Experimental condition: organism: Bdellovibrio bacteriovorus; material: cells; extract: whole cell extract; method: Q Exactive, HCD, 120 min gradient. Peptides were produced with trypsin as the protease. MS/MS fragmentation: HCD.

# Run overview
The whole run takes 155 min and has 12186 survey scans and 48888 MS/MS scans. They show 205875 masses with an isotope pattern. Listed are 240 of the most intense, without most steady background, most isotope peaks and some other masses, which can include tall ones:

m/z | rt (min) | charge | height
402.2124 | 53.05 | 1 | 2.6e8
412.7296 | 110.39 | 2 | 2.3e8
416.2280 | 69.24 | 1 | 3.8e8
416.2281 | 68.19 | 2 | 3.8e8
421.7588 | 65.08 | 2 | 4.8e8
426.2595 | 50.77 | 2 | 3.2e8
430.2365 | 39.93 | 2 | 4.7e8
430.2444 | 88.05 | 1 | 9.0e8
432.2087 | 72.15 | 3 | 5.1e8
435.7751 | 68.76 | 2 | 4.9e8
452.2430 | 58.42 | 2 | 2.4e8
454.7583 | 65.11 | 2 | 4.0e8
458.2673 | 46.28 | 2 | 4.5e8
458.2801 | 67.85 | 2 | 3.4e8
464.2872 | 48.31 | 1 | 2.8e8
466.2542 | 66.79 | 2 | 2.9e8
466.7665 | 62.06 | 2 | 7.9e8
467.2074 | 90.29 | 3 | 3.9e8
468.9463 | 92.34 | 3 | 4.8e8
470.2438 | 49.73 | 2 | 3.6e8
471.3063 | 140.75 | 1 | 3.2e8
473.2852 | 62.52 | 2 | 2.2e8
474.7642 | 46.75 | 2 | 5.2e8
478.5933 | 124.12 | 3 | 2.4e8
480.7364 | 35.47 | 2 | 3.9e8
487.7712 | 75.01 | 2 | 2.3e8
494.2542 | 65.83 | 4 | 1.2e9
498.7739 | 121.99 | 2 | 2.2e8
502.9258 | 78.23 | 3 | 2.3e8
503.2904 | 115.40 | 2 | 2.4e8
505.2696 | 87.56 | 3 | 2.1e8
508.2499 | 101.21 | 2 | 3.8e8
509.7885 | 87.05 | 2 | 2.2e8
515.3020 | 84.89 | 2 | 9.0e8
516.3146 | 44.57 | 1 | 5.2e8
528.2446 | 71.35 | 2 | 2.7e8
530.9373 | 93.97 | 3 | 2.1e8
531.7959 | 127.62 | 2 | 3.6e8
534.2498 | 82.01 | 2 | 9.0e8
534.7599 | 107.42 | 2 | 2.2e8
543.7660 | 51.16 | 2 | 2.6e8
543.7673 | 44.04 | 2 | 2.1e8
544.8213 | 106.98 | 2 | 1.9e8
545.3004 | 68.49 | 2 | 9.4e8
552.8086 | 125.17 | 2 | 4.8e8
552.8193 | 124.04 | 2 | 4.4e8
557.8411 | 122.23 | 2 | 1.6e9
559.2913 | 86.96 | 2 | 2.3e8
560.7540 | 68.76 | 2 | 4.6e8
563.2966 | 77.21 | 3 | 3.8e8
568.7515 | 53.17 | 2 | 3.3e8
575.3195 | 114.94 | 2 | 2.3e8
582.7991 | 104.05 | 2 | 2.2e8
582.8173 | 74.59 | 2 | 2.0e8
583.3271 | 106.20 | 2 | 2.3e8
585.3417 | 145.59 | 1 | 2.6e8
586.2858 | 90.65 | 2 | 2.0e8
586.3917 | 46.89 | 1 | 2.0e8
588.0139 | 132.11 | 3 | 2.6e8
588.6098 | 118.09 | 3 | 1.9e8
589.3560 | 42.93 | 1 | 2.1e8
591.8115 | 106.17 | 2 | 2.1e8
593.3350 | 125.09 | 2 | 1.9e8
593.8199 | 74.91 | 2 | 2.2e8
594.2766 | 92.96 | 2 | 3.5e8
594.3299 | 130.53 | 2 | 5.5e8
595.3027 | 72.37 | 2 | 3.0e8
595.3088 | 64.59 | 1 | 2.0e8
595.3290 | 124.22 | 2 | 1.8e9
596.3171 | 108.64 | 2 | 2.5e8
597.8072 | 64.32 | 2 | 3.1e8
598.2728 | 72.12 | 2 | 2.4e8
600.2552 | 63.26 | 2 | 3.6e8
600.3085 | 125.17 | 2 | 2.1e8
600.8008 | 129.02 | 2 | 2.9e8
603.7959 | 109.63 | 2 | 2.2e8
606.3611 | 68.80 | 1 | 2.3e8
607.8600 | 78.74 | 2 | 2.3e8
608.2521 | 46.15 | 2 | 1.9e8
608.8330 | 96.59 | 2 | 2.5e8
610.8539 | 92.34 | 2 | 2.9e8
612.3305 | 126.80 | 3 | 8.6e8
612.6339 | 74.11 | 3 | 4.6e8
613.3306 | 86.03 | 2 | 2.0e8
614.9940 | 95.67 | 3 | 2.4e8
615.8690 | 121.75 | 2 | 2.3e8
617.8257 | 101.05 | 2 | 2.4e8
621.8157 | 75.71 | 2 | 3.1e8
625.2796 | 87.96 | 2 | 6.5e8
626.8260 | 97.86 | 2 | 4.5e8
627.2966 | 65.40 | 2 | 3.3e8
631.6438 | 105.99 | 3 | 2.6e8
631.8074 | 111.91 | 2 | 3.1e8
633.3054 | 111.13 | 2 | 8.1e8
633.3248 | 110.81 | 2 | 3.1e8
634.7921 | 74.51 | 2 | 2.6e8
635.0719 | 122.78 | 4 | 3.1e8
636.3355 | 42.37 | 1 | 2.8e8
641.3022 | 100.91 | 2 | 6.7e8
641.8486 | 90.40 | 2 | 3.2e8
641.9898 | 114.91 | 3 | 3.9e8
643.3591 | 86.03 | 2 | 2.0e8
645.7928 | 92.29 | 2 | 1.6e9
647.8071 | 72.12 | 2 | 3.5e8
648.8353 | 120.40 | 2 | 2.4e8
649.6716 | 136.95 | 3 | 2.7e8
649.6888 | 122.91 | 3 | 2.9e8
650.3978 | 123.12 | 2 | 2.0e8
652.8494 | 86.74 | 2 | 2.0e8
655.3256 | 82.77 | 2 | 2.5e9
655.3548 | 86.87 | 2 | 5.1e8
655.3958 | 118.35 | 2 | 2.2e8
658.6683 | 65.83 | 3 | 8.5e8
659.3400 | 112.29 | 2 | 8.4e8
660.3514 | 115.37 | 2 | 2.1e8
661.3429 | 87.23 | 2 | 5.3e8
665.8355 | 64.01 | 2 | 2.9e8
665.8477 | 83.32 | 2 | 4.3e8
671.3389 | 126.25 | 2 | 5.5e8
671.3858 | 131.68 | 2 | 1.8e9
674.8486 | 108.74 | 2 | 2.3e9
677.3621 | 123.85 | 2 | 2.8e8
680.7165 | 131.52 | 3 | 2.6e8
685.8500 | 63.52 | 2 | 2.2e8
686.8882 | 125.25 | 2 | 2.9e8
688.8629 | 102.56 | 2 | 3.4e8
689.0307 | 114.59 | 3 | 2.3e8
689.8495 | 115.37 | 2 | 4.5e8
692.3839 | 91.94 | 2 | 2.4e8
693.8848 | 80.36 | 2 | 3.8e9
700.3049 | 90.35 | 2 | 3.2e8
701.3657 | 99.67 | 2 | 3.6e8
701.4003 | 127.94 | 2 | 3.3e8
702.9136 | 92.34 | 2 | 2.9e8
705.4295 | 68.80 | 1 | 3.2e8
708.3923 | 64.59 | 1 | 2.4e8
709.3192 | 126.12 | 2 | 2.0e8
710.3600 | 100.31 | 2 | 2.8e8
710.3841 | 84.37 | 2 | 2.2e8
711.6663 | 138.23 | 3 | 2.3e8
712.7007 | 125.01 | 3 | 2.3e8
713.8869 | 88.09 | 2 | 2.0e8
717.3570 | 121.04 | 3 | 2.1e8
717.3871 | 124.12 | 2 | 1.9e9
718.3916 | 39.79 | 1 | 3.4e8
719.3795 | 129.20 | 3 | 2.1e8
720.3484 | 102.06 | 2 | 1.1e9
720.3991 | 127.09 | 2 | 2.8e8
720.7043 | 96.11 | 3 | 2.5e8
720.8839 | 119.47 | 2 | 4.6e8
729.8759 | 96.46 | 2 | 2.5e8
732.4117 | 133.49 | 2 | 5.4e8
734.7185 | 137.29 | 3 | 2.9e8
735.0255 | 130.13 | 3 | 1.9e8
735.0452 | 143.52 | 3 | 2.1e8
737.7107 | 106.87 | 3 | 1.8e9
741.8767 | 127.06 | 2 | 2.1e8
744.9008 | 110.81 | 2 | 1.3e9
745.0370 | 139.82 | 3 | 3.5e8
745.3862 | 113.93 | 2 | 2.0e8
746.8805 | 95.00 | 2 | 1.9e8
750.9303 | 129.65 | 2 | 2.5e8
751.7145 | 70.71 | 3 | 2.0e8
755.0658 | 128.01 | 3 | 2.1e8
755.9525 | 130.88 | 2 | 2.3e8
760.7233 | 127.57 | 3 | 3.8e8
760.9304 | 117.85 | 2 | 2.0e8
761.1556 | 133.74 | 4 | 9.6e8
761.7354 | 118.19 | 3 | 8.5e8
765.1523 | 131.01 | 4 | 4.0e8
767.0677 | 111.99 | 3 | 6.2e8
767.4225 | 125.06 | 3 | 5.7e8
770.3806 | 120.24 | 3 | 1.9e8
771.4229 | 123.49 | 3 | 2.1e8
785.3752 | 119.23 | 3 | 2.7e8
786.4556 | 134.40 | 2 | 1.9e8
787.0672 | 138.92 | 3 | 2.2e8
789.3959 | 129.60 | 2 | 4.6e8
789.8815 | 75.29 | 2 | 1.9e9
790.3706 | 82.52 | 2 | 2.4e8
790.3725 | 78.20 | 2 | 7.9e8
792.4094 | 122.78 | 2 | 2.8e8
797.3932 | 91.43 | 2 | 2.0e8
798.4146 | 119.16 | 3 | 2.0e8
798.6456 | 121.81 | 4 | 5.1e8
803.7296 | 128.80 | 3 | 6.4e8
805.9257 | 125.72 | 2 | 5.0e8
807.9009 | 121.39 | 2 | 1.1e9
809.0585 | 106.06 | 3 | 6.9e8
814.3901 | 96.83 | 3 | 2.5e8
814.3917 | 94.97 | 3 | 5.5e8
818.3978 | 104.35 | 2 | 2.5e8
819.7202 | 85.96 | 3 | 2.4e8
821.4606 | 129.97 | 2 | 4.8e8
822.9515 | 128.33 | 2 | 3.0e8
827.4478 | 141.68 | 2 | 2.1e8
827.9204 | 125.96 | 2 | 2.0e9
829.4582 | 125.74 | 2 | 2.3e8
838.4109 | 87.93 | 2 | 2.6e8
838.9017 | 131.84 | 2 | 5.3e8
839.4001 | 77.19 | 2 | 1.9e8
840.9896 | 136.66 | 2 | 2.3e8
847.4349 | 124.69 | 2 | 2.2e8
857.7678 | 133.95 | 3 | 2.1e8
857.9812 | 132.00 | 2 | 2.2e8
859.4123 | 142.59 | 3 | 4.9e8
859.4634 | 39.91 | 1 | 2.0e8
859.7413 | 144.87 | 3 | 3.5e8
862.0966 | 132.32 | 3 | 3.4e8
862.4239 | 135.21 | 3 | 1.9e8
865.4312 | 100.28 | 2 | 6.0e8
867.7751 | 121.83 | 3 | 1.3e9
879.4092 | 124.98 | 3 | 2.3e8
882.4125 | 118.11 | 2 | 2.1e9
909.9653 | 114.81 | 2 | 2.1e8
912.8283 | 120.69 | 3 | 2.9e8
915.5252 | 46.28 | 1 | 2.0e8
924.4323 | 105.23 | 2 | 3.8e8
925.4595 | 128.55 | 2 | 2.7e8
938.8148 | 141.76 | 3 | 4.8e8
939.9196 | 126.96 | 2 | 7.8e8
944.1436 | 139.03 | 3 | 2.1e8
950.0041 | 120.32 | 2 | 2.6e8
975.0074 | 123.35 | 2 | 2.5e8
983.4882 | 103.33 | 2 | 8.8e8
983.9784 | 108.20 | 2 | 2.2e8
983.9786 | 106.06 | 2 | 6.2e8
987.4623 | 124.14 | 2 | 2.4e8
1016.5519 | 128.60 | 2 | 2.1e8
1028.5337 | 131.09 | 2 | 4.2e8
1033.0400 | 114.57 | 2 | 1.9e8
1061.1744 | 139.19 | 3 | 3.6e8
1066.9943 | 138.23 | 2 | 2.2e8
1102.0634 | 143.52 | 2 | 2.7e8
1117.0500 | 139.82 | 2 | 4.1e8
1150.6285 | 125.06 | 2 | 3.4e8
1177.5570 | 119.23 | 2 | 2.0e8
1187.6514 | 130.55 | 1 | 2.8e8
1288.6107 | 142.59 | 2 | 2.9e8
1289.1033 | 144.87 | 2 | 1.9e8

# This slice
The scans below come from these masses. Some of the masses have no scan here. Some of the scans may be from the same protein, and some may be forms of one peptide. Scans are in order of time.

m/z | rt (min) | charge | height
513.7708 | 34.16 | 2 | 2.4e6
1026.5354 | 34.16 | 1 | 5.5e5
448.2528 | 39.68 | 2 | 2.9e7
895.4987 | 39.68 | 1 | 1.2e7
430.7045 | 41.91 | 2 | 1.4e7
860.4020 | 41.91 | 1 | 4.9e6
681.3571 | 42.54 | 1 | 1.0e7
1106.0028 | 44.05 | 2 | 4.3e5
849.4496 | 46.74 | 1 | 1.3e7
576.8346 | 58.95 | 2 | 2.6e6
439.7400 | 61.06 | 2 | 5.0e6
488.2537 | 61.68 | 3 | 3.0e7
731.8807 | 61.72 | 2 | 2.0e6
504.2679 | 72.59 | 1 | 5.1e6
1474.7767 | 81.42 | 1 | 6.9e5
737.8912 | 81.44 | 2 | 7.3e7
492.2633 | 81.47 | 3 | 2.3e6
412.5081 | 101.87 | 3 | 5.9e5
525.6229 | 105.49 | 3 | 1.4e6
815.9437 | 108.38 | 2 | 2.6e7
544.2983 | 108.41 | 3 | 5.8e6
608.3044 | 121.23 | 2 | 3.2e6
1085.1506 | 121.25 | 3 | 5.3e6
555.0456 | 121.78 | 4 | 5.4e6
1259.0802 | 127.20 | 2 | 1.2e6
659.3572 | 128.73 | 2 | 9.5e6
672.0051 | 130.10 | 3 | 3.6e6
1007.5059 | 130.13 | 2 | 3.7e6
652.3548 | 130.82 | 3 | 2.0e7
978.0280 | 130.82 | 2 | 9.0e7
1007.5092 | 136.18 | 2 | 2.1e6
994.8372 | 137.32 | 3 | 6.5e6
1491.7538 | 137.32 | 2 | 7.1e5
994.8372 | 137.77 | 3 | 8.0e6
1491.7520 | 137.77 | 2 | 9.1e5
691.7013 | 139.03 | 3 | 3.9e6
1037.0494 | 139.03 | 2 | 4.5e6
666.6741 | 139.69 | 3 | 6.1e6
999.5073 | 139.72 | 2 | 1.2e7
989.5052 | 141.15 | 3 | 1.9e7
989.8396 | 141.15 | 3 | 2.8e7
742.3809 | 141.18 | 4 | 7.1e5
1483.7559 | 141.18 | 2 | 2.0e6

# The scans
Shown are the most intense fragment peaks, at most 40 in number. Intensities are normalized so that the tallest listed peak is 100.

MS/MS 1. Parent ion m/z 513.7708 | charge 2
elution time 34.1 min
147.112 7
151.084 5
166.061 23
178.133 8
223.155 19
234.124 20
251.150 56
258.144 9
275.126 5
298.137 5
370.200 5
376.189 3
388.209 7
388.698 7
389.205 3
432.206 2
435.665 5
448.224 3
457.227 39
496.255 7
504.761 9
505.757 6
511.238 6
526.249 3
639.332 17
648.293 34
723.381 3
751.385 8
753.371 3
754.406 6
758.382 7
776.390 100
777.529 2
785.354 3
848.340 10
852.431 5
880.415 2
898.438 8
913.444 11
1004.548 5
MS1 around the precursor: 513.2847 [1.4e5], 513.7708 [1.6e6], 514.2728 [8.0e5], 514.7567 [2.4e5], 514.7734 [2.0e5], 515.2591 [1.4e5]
Assignments:
y1 +K	147.112
y4 +VE(+21.98)E	526.249
y5 +L	639.332
y6 +H	776.390
y6++	388.698
y7 +H	913.444
y7++	457.227
b2 +LH	251.150
b3 +H	388.209
b6 +LVE(+21.98)	751.385
y2-H2O	258.144
y6-H2O	758.382
y7-H2O++	448.224
b3-H2O	370.200
a2	223.155
prec-H2O++	504.761
int HH	275.126
What it could be:
#1 LHHLVEEK plus a sodium ion in place of a proton (+21.982 Da), site not determined [0.90]

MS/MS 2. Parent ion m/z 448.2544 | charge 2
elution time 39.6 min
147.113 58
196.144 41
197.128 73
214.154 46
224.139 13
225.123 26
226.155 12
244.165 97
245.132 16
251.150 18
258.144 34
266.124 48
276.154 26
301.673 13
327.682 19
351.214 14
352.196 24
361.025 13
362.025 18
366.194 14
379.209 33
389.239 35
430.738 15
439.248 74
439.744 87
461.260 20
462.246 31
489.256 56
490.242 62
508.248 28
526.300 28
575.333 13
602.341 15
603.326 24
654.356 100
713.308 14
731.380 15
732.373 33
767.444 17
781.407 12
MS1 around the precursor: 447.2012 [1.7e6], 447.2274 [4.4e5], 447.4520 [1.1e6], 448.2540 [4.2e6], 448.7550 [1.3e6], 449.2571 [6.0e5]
Assignments:
y1 +K	147.113
y2 +E	276.154
y3 +L	389.239
y4 +H	526.300
y6 +GA	654.356
y6++	327.682
y7 +L	767.444
y2-H2O	258.144
b2-H2O	224.139
b2-NH3	225.123
b4-H2O	352.196
b5-H2O	489.256
b5-NH3	490.242
b5-H2O++	245.132
b6-H2O	602.341
b6-NH3	603.326
b6-H2O++	301.673
b7-H2O	731.380
b7-NH3	732.373
b7-H2O++	366.194
a2	214.154
prec-H2O++	439.248
prec-NH3++	439.744
int HL	251.150
int GAH	266.124
int LGAH	379.209
What it could be:
#1 QLGAHLEK [0.99]

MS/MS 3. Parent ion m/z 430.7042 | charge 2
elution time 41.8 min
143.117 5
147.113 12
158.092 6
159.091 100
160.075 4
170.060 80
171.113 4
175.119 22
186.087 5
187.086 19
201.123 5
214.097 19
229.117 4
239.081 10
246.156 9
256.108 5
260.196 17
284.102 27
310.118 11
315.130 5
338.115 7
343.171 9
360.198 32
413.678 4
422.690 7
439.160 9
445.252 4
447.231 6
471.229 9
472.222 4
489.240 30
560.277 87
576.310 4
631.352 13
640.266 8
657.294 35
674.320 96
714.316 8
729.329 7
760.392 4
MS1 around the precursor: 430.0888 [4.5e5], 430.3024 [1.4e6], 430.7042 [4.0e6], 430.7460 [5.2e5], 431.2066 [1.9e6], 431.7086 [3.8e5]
Assignments:
y1 +R	175.119
y2 +A	246.156
y3 +N	360.198
y4 +E	489.240
y5 +A	560.277
y6 +N	674.320
y1-NH3	158.092
y3-NH3	343.171
y4-H2O	471.229
y6-NH3	657.294
b2-NH3	284.102
int NA	186.087
int NAE	315.130
imm. W	159.091
What it could be:
#1 WNAENAR [0.99]

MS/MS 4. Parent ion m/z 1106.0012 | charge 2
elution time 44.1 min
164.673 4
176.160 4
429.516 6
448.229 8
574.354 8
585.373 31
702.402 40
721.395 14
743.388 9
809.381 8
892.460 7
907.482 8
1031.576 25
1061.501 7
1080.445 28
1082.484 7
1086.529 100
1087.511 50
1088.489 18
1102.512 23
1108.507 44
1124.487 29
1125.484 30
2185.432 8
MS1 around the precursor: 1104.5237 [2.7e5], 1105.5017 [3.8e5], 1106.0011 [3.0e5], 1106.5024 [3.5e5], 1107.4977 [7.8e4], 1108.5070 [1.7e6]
Assignments: nothing assigned
What it could be: no peptide assigned

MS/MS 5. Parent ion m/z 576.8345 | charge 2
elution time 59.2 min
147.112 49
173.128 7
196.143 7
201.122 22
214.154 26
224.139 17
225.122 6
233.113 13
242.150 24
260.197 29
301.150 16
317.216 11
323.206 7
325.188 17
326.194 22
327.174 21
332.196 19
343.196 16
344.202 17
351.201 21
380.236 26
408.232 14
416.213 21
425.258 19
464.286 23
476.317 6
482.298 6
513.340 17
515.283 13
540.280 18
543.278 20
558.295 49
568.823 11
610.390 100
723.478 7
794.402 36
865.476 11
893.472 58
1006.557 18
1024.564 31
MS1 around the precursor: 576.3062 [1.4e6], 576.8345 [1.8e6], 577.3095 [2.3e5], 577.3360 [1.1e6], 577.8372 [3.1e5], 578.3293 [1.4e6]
Assignments:
y1 +K	147.112
y2 +I	260.197
y5 +PGV	513.340
y6 +P	610.390
y7 +L	723.478
y10 +GDE	1024.564
b3 +KGD	301.150
b5 +EL	543.278
b8 +PPG	794.402
b9 +V	893.472
b10 +I	1006.557
a5	515.283
a9	865.476
int PPGV	351.201
int PPGVI	464.286
What it could be:
#1 KGDELPPGVIK [0.99]

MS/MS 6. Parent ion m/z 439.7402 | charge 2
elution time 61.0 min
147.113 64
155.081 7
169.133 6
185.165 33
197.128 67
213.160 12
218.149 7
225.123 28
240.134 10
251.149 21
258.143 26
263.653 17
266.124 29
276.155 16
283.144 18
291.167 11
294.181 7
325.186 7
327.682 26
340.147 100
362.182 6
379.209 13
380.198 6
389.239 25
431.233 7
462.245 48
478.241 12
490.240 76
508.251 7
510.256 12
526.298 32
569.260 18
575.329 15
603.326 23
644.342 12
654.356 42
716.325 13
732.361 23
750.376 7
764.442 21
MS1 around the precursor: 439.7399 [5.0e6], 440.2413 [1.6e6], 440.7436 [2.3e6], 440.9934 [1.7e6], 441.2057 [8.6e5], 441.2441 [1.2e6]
Against scan 2, the neutral mass is about 17.03 Da lighter. The peaks in common include scan 2's y1, y2, y3, y4, y6 and y6++.
Assignments:
y1 +K	147.113
y2 +E	276.155
y3 +L	389.239
y4 +H	526.298
y4++	263.653
y6 +GA	654.356
y6++	327.682
b2 +(-17.03)-QL	225.123
b5 +GAH	490.240
b6 +L	603.326
b7 +E	732.361
y2-H2O	258.143
a2	197.128
a5	462.245
a6	575.329
int HL	251.149
int GAH	266.124
int LGAH	379.209
What it could be:
#1 (-17.03)-QLGAHLEK [0.99]

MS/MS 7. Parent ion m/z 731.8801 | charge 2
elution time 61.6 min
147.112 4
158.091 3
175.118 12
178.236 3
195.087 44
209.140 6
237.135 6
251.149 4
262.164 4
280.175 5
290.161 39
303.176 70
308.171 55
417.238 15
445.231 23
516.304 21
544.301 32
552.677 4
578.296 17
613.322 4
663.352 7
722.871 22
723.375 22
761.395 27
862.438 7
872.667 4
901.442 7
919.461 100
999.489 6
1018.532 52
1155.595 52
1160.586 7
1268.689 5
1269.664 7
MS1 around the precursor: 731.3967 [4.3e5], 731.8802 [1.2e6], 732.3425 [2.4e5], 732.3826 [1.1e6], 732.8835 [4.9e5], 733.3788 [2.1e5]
Assignments:
y1 +R	175.118
y3 +GA	303.176
y7	761.395
y8 +T	862.438
y9 +G	919.461
y10 +V	1018.532
y11 +H	1155.595
y11++	578.296
y12 +I	1268.689
y13++ +G	663.352
b2 +HG	195.087
b3 +I	308.171
b4 +H	445.231
b5 +V	544.301
b11	1160.586
y1-NH3	158.091
y9-H2O	901.442
b3-H2O	290.161
a3	280.175
a4	417.238
a5	516.304
prec-H2O++	722.871
prec-NH3++	723.375
int HV-CO	209.140
int HV	237.135
int IH	251.149
What it could be:
#1 HGIHVGTPVFDGAR [0.99]

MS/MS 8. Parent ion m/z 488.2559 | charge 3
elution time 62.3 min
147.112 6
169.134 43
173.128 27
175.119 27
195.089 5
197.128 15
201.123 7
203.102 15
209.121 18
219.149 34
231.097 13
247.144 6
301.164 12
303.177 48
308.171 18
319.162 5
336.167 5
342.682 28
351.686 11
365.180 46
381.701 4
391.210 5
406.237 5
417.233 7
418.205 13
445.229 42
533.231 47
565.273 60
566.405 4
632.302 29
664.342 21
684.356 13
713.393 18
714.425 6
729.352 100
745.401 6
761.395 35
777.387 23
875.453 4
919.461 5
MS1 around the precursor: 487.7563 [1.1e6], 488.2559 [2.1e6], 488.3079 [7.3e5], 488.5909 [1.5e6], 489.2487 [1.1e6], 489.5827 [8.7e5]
The same neutral mass as scan 7, at another charge. The peaks in common include scan 7's b2, b3, b4, y1, y3, y7 and y9.
Assignments:
y1 +R	175.119
y3 +GA	303.177
y4 +D	418.205
y5 +F	565.273
y6 +V	664.342
y7 +P	761.395
y9 +GT	919.461
b2 +HG	195.089
b3 +I	308.171
b4 +H	445.229
b6++ +VG	301.164
b7++ +T	351.686
b7-H2O	684.356
b7-H2O++	342.682
b8-H2O++	391.210
a4	417.233
int PV-CO	169.134
int PV	197.128
int VF-CO	219.149
int VF	247.144
What it could be:
#1 HGIHVGTPVFDGAR [0.99]

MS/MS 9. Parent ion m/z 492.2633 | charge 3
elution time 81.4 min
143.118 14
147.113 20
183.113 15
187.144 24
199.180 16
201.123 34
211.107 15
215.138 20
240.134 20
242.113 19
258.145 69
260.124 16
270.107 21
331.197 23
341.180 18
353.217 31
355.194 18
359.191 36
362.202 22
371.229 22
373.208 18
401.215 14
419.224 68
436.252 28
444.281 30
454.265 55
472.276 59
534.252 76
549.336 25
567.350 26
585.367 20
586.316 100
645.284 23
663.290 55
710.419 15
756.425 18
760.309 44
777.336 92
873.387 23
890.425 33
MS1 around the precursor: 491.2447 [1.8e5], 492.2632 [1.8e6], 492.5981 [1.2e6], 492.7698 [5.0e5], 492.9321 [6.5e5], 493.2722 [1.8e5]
Assignments:
y1 +K	147.113
y3 +SQ	362.202
y4 +G	419.224
y5 +D	534.252
y6 +E	663.290
y7 +N	777.336
y8 +L	890.425
b2 +IT	215.138
b4 +TG	373.208
b5 +V	472.276
b6 +L	585.367
y2-NH3	258.145
y4-H2O	401.215
y6-H2O	645.284
y7-NH3	760.309
y8-NH3	873.387
b4-H2O	355.194
b5-H2O	454.265
b6-H2O	567.350
a2	187.144
a5	444.281
int TTG-H2O	242.113
int TTG	260.124
int TTGV	359.191
int TGVL	371.229
What it could be:
#1 ITTGVLLNEDGSQK [0.99]

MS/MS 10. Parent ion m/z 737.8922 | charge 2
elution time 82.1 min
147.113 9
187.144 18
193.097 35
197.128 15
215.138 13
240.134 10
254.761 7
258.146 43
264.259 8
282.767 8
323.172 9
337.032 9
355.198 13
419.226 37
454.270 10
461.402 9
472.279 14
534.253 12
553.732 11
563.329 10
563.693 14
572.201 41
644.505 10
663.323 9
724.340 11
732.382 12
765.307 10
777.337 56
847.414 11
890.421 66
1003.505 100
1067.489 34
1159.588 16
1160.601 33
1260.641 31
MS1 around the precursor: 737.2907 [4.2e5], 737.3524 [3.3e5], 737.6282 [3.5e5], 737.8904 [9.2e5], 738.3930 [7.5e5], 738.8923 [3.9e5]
The same neutral mass as scan 9, at another charge. Shared peaks include that scan's b2, b5, y1, y4, y5, y7 and y8.
Assignments:
y1 +K	147.113
y4 +GSQ	419.226
y5 +D	534.253
y7 +NE	777.337
y8 +L	890.421
y9 +L	1003.505
y11 +GV	1159.588
y12 +T	1260.641
b2 +IT	215.138
b5 +TGV	472.279
y2-NH3	258.146
b2-H2O	197.128
b4-H2O	355.198
b5-H2O	454.270
a2	187.144
What it could be:
#1 ITTGVLLNEDGSQK [0.99]

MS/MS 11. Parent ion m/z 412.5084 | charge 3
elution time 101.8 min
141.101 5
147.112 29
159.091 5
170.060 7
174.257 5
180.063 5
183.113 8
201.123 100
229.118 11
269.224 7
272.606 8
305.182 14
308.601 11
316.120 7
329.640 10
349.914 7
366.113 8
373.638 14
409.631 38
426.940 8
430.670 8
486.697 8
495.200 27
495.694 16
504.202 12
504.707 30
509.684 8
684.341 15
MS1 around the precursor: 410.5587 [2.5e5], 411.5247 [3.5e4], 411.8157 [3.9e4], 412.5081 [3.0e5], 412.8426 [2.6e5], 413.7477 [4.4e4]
Assignments:
y1 +K	147.112
y3 +SA	305.182
y6++ +SD(+37.95)I	329.640
y8++ +SD	430.670
y9++ +F	504.202
b2 +DI	229.118
y9-H2O++	495.200
y9-NH3++	495.694
a2	201.123
What it could be:
#1 DIFSDSDISAK with a calcium ion in place of two protons (+37.947 Da) (unlocalised) [0.90]

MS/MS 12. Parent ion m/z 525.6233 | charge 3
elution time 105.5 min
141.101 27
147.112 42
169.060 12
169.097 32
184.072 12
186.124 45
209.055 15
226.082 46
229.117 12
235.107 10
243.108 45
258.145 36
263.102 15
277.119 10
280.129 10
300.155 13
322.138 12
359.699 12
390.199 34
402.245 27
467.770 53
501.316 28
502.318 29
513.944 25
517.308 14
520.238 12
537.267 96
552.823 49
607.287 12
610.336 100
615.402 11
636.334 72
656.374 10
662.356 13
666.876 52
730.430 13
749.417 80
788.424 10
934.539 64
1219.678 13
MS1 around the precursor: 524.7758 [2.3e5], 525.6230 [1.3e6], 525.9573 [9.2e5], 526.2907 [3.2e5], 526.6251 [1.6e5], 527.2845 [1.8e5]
Assignments:
y1 +K	147.112
y3 +NE	390.199
y4 +F	537.267
y5 +V	636.334
y6 +L	749.417
y7 +K(+57.02)	934.539
y7++	467.770
y8++ +V	517.308
y9++ +A	552.823
y10 +D	1219.678
y10++	610.336
y11++ +L	666.876
b2 +NQ	243.108
y2-H2O	258.145
y4-NH3	520.238
b2-NH3	226.082
int LD	229.117
int LDA	300.155
What it could be:
#1 NQLDAVK(+57.02)LVFNEK [0.90]

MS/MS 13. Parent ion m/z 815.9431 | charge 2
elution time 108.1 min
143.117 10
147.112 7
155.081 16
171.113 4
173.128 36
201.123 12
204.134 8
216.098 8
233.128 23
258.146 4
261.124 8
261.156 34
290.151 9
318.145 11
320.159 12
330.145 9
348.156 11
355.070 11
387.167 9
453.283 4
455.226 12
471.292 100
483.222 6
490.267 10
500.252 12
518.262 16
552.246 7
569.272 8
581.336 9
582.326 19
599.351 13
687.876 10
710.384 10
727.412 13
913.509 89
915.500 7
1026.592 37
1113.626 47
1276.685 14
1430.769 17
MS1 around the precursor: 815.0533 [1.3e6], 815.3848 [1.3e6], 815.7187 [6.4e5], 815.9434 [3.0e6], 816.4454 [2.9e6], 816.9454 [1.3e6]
Assignments:
y1 +K	147.112
y2 +G	204.134
y3 +G	261.156
y5 +PL	471.292
y6 +Q	599.351
y7 +Q	727.412
y9 +VS	913.509
y10 +L	1026.592
y11 +S	1113.626
y12 +Y	1276.685
y14 +GP	1430.769
b2 +SI	201.123
b3 +G	258.146
b5 +PY	518.262
y6-NH3	582.326
y7-NH3	710.384
b5-H2O	500.252
a2	173.128
a5	490.267
int IG-CO	143.117
int GP	155.081
int IG	171.113
int SQ	216.098
int PY-CO	233.128
int PY	261.124
int GPY	318.145
int PYS-H2O	330.145
int PYS	348.156
What it could be:
#1 SIGPYSLVSQQPLGGK [0.98]

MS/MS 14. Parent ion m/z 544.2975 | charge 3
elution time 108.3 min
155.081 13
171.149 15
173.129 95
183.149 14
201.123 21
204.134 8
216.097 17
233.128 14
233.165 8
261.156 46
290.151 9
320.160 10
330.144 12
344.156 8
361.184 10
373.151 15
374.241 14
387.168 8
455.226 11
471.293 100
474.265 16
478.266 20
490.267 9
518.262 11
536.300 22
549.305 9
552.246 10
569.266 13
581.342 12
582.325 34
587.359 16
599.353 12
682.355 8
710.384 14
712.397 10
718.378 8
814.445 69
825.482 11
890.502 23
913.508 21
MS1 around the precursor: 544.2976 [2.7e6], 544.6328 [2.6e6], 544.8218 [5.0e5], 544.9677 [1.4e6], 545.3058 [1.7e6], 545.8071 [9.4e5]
The same neutral mass as scan 13, in a different charge state and at about the same time. Recurring here: that scan's b2, b5, y2, y3, y5, y6 and y9.
Assignments:
y2 +GK	204.134
y3 +G	261.156
y4 +L	374.241
y5 +P	471.293
y6 +Q	599.353
y8 +SQ	814.445
y9 +V	913.508
b2 +SI	201.123
b5 +GPY	518.262
b7 +SL	718.378
y6-NH3	582.325
y7-NH3	710.384
a2	173.129
a5	490.267
int GP	155.081
int SQ	216.097
int SQQ	344.156
What it could be:
#1 SIGPYSLVSQQPLGGK [0.99]

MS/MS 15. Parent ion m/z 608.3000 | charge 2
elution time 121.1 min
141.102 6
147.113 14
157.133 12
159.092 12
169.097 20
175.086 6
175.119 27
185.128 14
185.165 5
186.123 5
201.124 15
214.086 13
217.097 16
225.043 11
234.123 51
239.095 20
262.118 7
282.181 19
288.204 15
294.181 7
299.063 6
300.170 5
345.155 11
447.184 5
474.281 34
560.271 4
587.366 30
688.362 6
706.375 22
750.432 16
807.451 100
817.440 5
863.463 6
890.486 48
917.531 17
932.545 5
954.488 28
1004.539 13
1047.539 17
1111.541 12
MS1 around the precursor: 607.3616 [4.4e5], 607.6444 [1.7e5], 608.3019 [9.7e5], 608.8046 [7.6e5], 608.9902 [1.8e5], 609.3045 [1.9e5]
Assignments:
y1 +R	175.119
y2 +I	288.204
y3 +W	474.281
y4 +L	587.366
y5 +Y	750.432
y6 +G	807.451
y7 +M(+15.99)	954.488
b2 +NF	262.118
y7-CH4SO	890.486
b3-CH4SO	345.155
a2	234.123
int LW	300.170
imm. W	159.092
What it could be:
#1 NFM(+15.99)GYLWIR [0.99]

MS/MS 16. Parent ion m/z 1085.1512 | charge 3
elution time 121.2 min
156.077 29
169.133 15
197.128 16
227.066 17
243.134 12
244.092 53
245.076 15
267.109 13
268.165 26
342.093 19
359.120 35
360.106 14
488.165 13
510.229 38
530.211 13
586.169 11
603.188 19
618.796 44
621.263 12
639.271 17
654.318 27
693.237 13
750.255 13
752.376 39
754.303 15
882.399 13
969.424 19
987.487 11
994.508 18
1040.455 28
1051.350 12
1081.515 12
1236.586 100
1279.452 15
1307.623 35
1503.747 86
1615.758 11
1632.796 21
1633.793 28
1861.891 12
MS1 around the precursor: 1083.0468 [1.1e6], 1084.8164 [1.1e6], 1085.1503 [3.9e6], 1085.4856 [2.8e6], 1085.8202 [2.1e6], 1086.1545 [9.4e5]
Assignments:
y1 +H	156.077
y4 +PEQ	510.229
y5 +E	639.271
y6 +D	754.303
y7 +K	882.399
y8 +S	969.424
y9 +A	1040.455
y11 +PV	1236.586
y11++	618.796
y12 +A	1307.623
y12++	654.318
y14 +PV	1503.747
y14++	752.376
y15 +E	1632.796
y18++ +IEV	987.487
b2 +DQ	244.092
b3 +D	359.120
b4 +E	488.165
b5 +D	603.188
b6 +F	750.255
b9 +GDE	1051.350
b11 +EV	1279.452
y2-NH3	267.109
y5-H2O	621.263
y15-NH3	1615.758
b2-NH3	227.066
b3-NH3	342.093
b5-NH3	586.169
int PV-CO	169.133
int PV	197.128
int IE	243.134
int DE	245.076
int PVA	268.165
int DED	360.106
y15 iso1	1633.793
What it could be:
#1 DQDEDFGDEEVIEVEPVAPVASKDEPEQH with an M+1 precursor [0.99]

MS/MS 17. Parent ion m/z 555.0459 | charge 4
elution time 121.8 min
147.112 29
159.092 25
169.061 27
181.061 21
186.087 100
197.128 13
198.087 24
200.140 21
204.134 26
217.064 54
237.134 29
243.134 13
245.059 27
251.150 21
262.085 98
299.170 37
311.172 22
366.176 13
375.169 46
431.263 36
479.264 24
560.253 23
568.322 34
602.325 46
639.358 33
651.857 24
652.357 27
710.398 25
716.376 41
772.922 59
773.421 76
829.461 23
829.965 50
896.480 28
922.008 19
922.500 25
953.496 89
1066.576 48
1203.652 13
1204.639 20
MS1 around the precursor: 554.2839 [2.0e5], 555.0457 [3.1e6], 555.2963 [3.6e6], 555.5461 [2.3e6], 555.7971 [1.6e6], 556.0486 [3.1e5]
Assignments:
y1 +K	147.112
y2 +G	204.134
y4 +NL	431.263
y5 +H	568.322
y6 +A	639.358
y7 +A	710.398
y8 +W	896.480
y9 +G	953.496
y10 +L	1066.576
y11 +H	1203.652
y11++	602.325
y12++ +V	651.857
y13++ +E	716.376
y14++ +L	772.922
y15++ +I	829.461
y17++ +GQ	922.008
b2 +M(+15.99)N	262.085
b3 +I	375.169
b5 +GQ	560.253
b2-CH4SO	198.087
b2-NH3	245.059
b3-CH4SO	311.172
b12-H2O++	652.357
int GQ	186.087
int VH	237.134
int LE	243.134
int HL	251.150
int IGQ	299.170
int EVH	366.176
int LEVH	479.264
imm. W	159.092
y14++ iso1	773.421
What it could be:
#1 M(+15.99)NIGQILEVHLGWAAHNLGK [0.99]

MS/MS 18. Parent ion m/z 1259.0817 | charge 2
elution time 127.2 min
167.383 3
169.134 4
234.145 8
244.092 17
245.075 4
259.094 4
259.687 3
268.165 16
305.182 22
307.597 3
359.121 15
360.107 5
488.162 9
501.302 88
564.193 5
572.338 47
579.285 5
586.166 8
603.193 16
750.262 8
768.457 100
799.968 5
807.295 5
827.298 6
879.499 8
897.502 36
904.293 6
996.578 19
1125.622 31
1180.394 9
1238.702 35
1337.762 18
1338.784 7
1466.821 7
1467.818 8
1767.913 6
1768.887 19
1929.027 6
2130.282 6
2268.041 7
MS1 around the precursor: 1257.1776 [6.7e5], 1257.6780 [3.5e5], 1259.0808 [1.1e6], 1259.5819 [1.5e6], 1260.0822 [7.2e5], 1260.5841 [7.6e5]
Assignments:
y2 +SK	234.145
y3 +A	305.182
y5 +PV	501.302
y6 +A	572.338
y8 +PV	768.457
y9 +E	897.502
y10 +V	996.578
y11 +E	1125.622
y12 +I	1238.702
y13 +V	1337.762
y14 +E	1466.821
y17 +GDE	1767.913
b2 +DQ	244.092
b3 +D	359.121
b4 +E	488.162
b5 +D	603.193
b6 +F	750.262
b7 +G	807.295
b10 +DEE	1180.394
y9-H2O	879.499
b5-NH3	586.166
b8-H2O	904.293
int DE	245.075
int EE	259.094
int PVA	268.165
int DED	360.107
y14 iso1	1467.818
What it could be:
#1 DQDEDFGDEEVIEVEPVAPVASK [0.99]

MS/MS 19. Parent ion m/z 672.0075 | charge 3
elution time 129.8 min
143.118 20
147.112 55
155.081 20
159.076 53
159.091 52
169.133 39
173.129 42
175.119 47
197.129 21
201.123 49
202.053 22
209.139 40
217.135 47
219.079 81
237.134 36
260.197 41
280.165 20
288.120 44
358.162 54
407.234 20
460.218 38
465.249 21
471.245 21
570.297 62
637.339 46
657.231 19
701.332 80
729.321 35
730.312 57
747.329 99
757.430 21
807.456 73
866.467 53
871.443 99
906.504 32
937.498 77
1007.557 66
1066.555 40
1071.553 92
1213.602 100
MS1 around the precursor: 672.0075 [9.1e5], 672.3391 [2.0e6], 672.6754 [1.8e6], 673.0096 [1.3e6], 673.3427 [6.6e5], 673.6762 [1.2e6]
Assignments:
y1 +K	147.112
y2 +L	260.197
y3 +M(+15.99)	407.234
y4 +Y	570.297
y5 +M	701.332
y7 +GI	871.443
y9 +TV	1071.553
b2 +TG	159.076
b3 +E	288.120
b7	747.329
y5-CH4SO	637.339
y9-CH4SO	1007.557
b7-H2O	729.321
b7-NH3	730.312
int PFTN	460.218
What it could be:
#1 TGEPFTNPVTVGIMYM(+15.99)LK [0.99]

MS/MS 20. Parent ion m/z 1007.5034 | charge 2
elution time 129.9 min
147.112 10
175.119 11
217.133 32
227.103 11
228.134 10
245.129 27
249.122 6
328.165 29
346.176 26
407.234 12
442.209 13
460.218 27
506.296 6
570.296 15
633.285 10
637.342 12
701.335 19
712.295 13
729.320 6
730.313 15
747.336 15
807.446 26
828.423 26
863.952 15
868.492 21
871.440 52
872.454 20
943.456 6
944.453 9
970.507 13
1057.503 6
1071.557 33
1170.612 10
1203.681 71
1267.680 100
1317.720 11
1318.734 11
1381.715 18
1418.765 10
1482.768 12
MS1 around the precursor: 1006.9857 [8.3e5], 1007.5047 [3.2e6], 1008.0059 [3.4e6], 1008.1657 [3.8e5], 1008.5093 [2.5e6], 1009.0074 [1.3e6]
Same neutral mass as scan 19, at another charge and at about the same time. Shared peaks include that scan's b7, y1, y3, y4, y5, y7 and y9.
Assignments:
y1 +K	147.112
y3 +M(+15.99)L	407.234
y4 +Y	570.296
y5 +M	701.335
y7 +GI	871.440
y8 +V	970.507
y9 +T	1071.557
y10 +V	1170.612
y11 +P	1267.680
y12 +N	1381.715
y13 +T	1482.768
y15++ +PF	863.952
b6	633.285
b7 +N	747.336
b9 +PV	943.456
y4-CH4SO	506.296
y7-CH4SO	807.446
y11-CH4SO	1203.681
y12-CH4SO	1317.720
y13-CH4SO	1418.765
b7-H2O	729.320
b7-NH3	730.313
int PF-CO	217.133
int EP	227.103
int PF	245.129
int FT	249.122
int PFT-H2O	328.165
int PFT	346.176
int PFTN	460.218
y12-CH4SO iso1	1318.734
What it could be:
#1 TGEPFTNPVTVGIMYM(+15.99)LK [0.99]

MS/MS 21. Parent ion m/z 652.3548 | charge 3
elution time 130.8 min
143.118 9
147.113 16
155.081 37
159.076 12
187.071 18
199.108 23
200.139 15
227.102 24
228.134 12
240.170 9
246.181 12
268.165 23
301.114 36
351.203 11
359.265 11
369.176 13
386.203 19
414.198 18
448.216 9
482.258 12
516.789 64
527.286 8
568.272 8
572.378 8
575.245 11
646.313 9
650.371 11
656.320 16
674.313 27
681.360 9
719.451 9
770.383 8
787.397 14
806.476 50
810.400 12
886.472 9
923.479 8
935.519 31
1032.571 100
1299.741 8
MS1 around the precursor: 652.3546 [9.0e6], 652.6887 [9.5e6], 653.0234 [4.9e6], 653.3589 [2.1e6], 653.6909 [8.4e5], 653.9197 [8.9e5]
Assignments:
y1 +K	147.113
y2 +V	246.181
y3 +L	359.265
y5 +NV	572.378
y6 +F	719.451
y7 +S	806.476
y8 +E	935.519
y9 +P	1032.571
y9++	516.789
y12 +PGL	1299.741
y12++	650.371
b2 +GE	187.071
b3 +N	301.114
b4 +I	414.198
b5 +L	527.286
b6 +E	656.320
b8 +PG	810.400
b9 +L	923.479
a2	159.076
a4	386.203
int PG	155.081
int EP-CO	199.108
int NI-CO	200.139
int EP	227.102
int NI	228.134
int PGL	268.165
int SFNV	448.216
int PESFN	575.245
int PESFNV	674.313
What it could be:
#1 GENILEPGLPESFNVLVK [0.99]

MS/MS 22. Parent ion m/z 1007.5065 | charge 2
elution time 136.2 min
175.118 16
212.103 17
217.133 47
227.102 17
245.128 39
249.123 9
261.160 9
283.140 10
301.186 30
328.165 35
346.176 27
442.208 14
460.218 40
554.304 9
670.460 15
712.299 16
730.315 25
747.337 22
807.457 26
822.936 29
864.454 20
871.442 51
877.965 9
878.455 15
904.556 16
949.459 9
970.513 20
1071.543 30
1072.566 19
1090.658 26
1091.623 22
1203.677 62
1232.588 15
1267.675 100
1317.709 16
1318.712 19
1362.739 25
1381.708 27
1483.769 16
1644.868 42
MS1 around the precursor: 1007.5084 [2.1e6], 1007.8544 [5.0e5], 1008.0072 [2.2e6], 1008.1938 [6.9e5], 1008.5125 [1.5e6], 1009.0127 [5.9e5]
Same neutral mass as scan 19, in a different charge state, but 6 min later. A modification may sit on another residue here, which would move the fragments between the two sites. The peaks in common include scan 19's b7, y7 and y9.
Assignments:
y4	554.304
y7 +GIM(+15.99)	871.442
y8 +V	970.513
y9 +T	1071.543
y11 +PV	1267.675
y12 +N	1381.708
b7	747.337
y11-CH4SO	1203.677
b7-NH3	730.315
int PFT-H2O	328.165
int PFT	346.176
int PFTN	460.218
What it could be:
#1 TGEPFTNPVTVGIM(+15.99)YMLK [0.85]

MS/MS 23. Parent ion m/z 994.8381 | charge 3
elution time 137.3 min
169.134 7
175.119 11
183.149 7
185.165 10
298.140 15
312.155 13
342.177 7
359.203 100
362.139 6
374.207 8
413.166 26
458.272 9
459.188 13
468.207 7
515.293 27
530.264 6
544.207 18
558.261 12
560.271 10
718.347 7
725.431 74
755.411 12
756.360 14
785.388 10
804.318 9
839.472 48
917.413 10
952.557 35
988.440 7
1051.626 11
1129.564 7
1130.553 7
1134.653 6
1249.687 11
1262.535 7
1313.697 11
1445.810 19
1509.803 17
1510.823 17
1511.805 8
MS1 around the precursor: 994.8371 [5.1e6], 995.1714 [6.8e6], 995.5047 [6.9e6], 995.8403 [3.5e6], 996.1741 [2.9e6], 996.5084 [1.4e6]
Assignments:
y1 +R	175.119
y3 +PS	359.203
y4 +V	458.272
y5 +G	515.293
y7 +PL	725.431
y8 +N	839.472
y9 +L	952.557
y10 +V	1051.626
y12 +DM(+15.99)	1313.697
y14 +PV	1509.803
y14++	755.411
b7	756.360
b10 +PYL	1129.564
y3-NH3	342.177
y12-CH4SO	1249.687
y14-CH4SO	1445.810
a2	185.165
int PAE	298.140
int PVD	312.155
int VDM(+15.99)	362.139
int PYL	374.207
int PAED	413.166
int PVDM(+15.99)	459.188
int PAEDM	544.207
int PVDM(+15.99)V	558.261
int PYLAD	560.271
What it could be:
#1 VLPAEDMPYLADGTPVDM(+15.99)VLNPLGVPSR [0.90]

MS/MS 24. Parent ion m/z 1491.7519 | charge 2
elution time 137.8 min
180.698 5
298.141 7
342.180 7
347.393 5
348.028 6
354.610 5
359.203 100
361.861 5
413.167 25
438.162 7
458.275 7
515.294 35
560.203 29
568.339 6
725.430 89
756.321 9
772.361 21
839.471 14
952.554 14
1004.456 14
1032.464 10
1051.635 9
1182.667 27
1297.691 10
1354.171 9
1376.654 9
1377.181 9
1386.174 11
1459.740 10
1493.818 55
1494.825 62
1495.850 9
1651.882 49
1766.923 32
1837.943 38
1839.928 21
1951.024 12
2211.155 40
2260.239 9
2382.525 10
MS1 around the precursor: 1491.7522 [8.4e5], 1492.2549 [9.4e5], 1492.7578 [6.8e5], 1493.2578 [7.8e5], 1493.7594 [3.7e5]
The same neutral mass as scan 23, in a different charge state and at about the same time. A modification may sit on another residue here, which would move the fragments between the two sites. Recurring here: scan 23's y3, y4, y5, y7, y8, y9 and y10.
Assignments:
y3 +PSR	359.203
y4 +V	458.275
y5 +G	515.294
y7 +PL	725.430
y8 +N	839.471
y9 +L	952.554
y10 +V	1051.635
y11 +M	1182.667
y12 +D	1297.691
y14 +PV	1493.818
y16 +GT	1651.882
y17 +D	1766.923
y18 +A	1837.943
y19 +L	1951.024
y21 +PY	2211.155
b7	772.361
b9 +PY	1032.464
y3-NH3	342.180
y26-H2O++	1376.654
y26-NH3++	1377.181
int PAE	298.141
int PAED	413.167
int PAEDM(+15.99)	560.203
y14 iso1	1494.825
What it could be:
#1 VLPAEDM(+15.99)PYLADGTPVDMVLNPLGVPSR [0.99]

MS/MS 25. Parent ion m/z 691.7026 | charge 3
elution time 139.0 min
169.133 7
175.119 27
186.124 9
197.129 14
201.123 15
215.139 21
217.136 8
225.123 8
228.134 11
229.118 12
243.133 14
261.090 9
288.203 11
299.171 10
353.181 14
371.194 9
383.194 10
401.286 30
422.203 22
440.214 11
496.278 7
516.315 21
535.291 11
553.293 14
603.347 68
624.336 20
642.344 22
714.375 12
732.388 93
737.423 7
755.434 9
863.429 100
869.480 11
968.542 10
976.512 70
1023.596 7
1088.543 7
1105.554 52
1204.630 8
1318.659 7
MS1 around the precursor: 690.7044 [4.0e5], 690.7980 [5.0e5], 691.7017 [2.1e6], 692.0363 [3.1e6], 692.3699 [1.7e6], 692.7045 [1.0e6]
Assignments:
y1 +R	175.119
y2 +L	288.203
y3 +I	401.286
y4 +D	516.315
y5 +S	603.347
y6 +E	732.388
y7 +M	863.429
y8 +L	976.512
y9 +E	1105.554
y10 +V	1204.630
y11 +N	1318.659
b2 +EL	243.133
b3 +Q	371.194
b6 +SLA	642.344
b7 +L	755.434
b8 +N	869.480
b9 +V	968.542
y6-H2O	714.375
y9-NH3	1088.543
b2-H2O	225.123
b3-H2O	353.181
b4-H2O	440.214
b5-H2O	553.293
b6-H2O	624.336
b7-H2O	737.423
a2	215.139
int SL	201.123
int LN	228.134
int VE	229.118
int ME	261.090
int ALN	299.171
What it could be:
#1 ELQSLALNVELMESDILR [0.99]

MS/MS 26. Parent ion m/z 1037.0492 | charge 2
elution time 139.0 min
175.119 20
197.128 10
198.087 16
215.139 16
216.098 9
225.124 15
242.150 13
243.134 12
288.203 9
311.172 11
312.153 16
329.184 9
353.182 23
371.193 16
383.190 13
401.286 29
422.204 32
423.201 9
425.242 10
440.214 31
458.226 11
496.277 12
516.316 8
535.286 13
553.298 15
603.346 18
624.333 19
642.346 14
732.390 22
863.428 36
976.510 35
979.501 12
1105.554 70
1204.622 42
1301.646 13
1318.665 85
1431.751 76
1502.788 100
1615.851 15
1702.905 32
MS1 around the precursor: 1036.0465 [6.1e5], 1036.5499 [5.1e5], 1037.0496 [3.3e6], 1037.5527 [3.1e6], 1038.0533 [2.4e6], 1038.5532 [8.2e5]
The same neutral mass as scan 25, in a different charge state and at about the same time. Recurring here: scan 25's y4, y5, y6, y7, y8, y9, y10 and y11.
Assignments:
y1 +R	175.119
y2 +L	288.203
y3 +I	401.286
y4 +D	516.316
y5 +S	603.346
y6 +E	732.390
y7 +M	863.428
y8 +L	976.510
y9 +E	1105.554
y10 +V	1204.622
y11 +N	1318.665
y12 +L	1431.751
y13 +A	1502.788
y15 +SL	1702.905
b2 +EL	243.134
b3 +Q	371.193
b4 +S	458.226
b6 +LA	642.346
y11-NH3	1301.646
b2-H2O	225.124
b3-H2O	353.182
b4-H2O	440.214
b5-H2O	553.298
b6-H2O	624.333
a2	215.139
int QS-H2O	198.087
int QS	216.098
int LQ	242.150
int LQS-H2O	311.172
int LQS	329.184
What it could be:
#1 ELQSLALNVELMESDILR [0.99]

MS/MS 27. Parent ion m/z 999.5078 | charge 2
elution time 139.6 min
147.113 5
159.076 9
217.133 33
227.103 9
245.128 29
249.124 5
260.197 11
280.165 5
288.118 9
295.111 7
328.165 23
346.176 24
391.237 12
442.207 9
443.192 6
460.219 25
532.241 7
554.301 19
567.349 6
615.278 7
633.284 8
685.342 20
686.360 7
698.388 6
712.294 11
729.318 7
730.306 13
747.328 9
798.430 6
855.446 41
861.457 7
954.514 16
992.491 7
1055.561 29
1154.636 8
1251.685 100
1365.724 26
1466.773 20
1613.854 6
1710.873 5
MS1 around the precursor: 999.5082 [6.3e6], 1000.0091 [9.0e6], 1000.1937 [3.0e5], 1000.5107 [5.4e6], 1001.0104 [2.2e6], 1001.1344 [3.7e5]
Relative to scan 20, the neutral mass is about 15.99 Da lighter. The peaks in common include scan 20's b6, b7 and y1. Moved by the same mass: scan 20's y3 to 391.237, y4 to 554.301, y5 to 685.342, y7 to 855.446, y8 to 954.514.
Assignments:
y1 +K	147.113
y2 +L	260.197
y3 +M	391.237
y4 +Y	554.301
y5 +M	685.342
y6 +I	798.430
y7 +G	855.446
y8 +V	954.514
y9 +T	1055.561
y10 +V	1154.636
y11 +P	1251.685
y12 +N	1365.724
y13 +T	1466.773
y14 +F	1613.854
b2 +TG	159.076
b3 +E	288.118
b5 +PF	532.241
b6 +T	633.284
b7 +N	747.328
b6-H2O	615.278
b7-H2O	729.318
b7-NH3	730.306
int PF-CO	217.133
int EP	227.103
int PF	245.128
int FT	249.124
int MY	295.111
int PFT-H2O	328.165
int PFT	346.176
int PFTN	460.219
int PVTVGI	567.349
What it could be:
#1 TGEPFTNPVTVGIMYMLK [0.99]

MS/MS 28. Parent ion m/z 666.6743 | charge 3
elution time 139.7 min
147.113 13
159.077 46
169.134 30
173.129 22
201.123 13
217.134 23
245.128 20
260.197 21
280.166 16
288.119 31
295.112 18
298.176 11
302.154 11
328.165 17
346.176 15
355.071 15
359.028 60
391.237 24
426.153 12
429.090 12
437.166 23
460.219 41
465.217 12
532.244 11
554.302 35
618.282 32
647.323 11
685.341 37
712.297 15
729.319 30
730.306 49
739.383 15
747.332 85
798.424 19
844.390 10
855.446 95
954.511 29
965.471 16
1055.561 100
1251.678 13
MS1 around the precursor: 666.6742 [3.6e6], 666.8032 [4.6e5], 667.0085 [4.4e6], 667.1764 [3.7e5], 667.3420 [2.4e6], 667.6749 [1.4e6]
Same neutral mass as scan 27, at another charge and at about the same time. The peaks in common include scan 27's y3, y4, y5, y6, y7, y8, y9 and y11.
Assignments:
y1 +K	147.113
y2 +L	260.197
y3 +M	391.237
y4 +Y	554.302
y5 +M	685.341
y6 +I	798.424
y7 +G	855.446
y8 +V	954.511
y9 +T	1055.561
y11 +PV	1251.678
b2 +TG	159.077
b3 +E	288.119
b5 +PF	532.244
b7 +TN	747.332
b8 +P	844.390
b7-H2O	729.319
b7-NH3	730.306
int VT-CO	173.129
int VT	201.123
int PF-CO	217.134
int PF	245.128
int PVT-H2O	280.166
int MY	295.112
int PVT	298.176
int GIM	302.154
int PFT-H2O	328.165
int PFT	346.176
int MYM	426.153
int PFTN	460.219
int GIMY	465.217
What it could be:
#1 TGEPFTNPVTVGIMYMLK [0.99]

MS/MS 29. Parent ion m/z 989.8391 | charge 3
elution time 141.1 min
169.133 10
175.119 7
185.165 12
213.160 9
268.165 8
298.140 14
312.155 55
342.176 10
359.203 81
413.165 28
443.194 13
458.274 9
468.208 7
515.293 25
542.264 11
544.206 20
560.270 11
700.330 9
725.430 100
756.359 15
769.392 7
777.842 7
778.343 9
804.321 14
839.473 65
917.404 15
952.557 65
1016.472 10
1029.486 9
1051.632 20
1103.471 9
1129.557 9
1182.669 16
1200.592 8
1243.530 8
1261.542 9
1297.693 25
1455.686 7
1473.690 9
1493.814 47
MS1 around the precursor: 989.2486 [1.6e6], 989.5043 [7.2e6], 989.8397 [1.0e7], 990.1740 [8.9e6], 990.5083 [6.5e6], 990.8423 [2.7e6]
Assignments:
y1 +R	175.119
y3 +PS	359.203
y4 +V	458.274
y5 +G	515.293
y7 +PL	725.430
y8 +N	839.473
y9 +L	952.557
y10 +V	1051.632
y11 +M	1182.669
y12 +D	1297.693
y14 +PV	1493.814
b2 +VL	213.160
b7	756.359
b9 +PY	1016.472
b10 +L	1129.557
b11 +A	1200.592
b14 +DGT	1473.690
y3-NH3	342.176
b14-H2O	1455.686
a2	185.165
int PLG	268.165
int PAE	298.140
int PVD	312.155
int PAED	413.165
int PVDM	443.194
int PVDMV	542.264
int PAEDM	544.206
int PYLAD	560.270
What it could be:
#1 VLPAEDMPYLADGTPVDMVLNPLGVPSR with an M+1 precursor [0.99]

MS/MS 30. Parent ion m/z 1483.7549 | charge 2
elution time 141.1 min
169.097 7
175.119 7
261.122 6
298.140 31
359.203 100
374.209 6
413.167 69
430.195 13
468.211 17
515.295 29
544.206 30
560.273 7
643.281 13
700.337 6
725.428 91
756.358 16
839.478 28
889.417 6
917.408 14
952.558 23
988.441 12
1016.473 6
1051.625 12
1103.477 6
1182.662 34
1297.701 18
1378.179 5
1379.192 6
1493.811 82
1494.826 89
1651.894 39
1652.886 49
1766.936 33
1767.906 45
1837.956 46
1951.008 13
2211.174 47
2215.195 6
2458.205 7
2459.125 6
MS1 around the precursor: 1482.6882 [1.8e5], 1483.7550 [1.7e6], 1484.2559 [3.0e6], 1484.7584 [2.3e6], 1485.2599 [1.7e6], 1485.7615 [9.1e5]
Compared with scan 24, the neutral mass is about 15.99 Da lighter. Recurring here: scan 24's y11, y12, y14, y16, y17, y18, y19 and y21. Moved by the same mass: scan 24's b7 to 756.358, b9 to 1016.473.
Assignments:
y1 +R	175.119
y3 +PS	359.203
y5 +GV	515.295
y7 +PL	725.428
y8 +N	839.478
y9 +L	952.558
y10 +V	1051.625
y11 +M	1182.662
y12 +D	1297.701
y14 +PV	1493.811
y16 +GT	1651.894
y17 +D	1766.936
y18 +A	1837.956
y19 +L	1951.008
y21 +PY	2211.174
b7	756.358
b9 +PY	1016.473
int PA	169.097
int PY	261.122
int PAE	298.140
int PYL	374.209
int PAED	413.167
int PAEDM	544.206
int PYLAD	560.273
y14 iso1	1494.826
y16 iso1	1652.886
What it could be:
#1 VLPAEDMPYLADGTPVDMVLNPLGVPSR [0.99]

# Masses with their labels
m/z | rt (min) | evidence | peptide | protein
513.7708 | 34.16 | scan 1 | LHHLVEEK, carrying a sodium ion in place of a proton (+21.982 Da) at an undetermined site | rpoB
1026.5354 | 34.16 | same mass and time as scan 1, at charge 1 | LHHLVEEK plus a sodium ion in place of a proton (+21.982 Da), site not determined | rpoB
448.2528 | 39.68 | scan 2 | QLGAHLEK | rpoB
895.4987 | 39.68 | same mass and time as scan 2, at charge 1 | QLGAHLEK | rpoB
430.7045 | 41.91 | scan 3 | WNAENAR | rpoB
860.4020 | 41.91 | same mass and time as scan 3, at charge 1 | WNAENAR | rpoB
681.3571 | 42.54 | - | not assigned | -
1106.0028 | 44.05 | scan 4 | not assigned | -
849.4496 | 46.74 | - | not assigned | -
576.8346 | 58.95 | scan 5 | KGDELPPGVIK | rpoB
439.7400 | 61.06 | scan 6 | (-17.03)-QLGAHLEK | rpoB
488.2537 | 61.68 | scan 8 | HGIHVGTPVFDGAR | rpoB
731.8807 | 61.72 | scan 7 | HGIHVGTPVFDGAR | rpoB
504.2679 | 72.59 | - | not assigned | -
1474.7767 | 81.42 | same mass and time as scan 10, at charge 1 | ITTGVLLNEDGSQK | rpoB
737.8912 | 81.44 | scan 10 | ITTGVLLNEDGSQK | rpoB
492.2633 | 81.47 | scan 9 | ITTGVLLNEDGSQK | rpoB
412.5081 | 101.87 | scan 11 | DIFSDSDISAK + a calcium ion in place of two protons (+37.947 Da) (site open) | rpoB
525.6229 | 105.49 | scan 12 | NQLDAVK(+57.02)LVFNEK | rpoB
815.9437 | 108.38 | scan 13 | SIGPYSLVSQQPLGGK | rpoB
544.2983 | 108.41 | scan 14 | SIGPYSLVSQQPLGGK | rpoB
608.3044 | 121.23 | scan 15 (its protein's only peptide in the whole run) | NFM(+15.99)GYLWIR | gcvH (rests on one peptide)
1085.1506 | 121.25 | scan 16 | DQDEDFGDEEVIEVEPVAPVASKDEPEQH with an M+1 precursor | rpoB
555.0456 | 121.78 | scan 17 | M(+15.99)NIGQILEVHLGWAAHNLGK | rpoB
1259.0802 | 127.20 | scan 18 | DQDEDFGDEEVIEVEPVAPVASK | rpoB
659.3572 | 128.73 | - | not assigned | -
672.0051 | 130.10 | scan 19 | TGEPFTNPVTVGIMYM(+15.99)LK | rpoB
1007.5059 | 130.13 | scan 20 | TGEPFTNPVTVGIMYM(+15.99)LK | rpoB
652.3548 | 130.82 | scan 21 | GENILEPGLPESFNVLVK | rpoB
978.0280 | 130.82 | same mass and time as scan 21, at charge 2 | GENILEPGLPESFNVLVK | rpoB
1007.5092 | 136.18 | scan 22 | TGEPFTNPVTVGIM(+15.99)YMLK | rpoB
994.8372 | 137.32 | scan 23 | VLPAEDMPYLADGTPVDM(+15.99)VLNPLGVPSR | rpoB
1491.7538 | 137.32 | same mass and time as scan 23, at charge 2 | VLPAEDMPYLADGTPVDM(+15.99)VLNPLGVPSR | rpoB
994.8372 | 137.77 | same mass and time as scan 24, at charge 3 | VLPAEDM(+15.99)PYLADGTPVDMVLNPLGVPSR | rpoB
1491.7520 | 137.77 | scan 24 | VLPAEDM(+15.99)PYLADGTPVDMVLNPLGVPSR | rpoB
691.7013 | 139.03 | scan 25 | ELQSLALNVELMESDILR | rpoB
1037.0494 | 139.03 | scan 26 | ELQSLALNVELMESDILR | rpoB
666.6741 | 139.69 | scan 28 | TGEPFTNPVTVGIMYMLK | rpoB
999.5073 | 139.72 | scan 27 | TGEPFTNPVTVGIMYMLK | rpoB
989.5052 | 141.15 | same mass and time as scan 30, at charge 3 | VLPAEDMPYLADGTPVDMVLNPLGVPSR | rpoB
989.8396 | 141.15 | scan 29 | VLPAEDMPYLADGTPVDMVLNPLGVPSR with an M+1 precursor | rpoB
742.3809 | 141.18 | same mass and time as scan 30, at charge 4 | VLPAEDMPYLADGTPVDMVLNPLGVPSR | rpoB
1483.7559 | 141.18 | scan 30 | VLPAEDMPYLADGTPVDMVLNPLGVPSR | rpoB

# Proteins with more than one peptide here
- Scans 1, 2, 3, 5, 6, 7, 8, 9, 10, 11, 12, 13, 14, 16, 17, 18, 19, 20, 21, 22, 23, 24, 25, 26, 27, 28, 29 and 30: 16 peptides of DNA-directed RNA polymerase subunit beta (rpoB, Q6MJ09). These scans cover residues 1005-1018, 1061-1073, 1079-1089, 1120-1182, 1187-1197, 1215-1228, 1254-1279, 1284-1299 and 1348-1412 of its 1412 residues.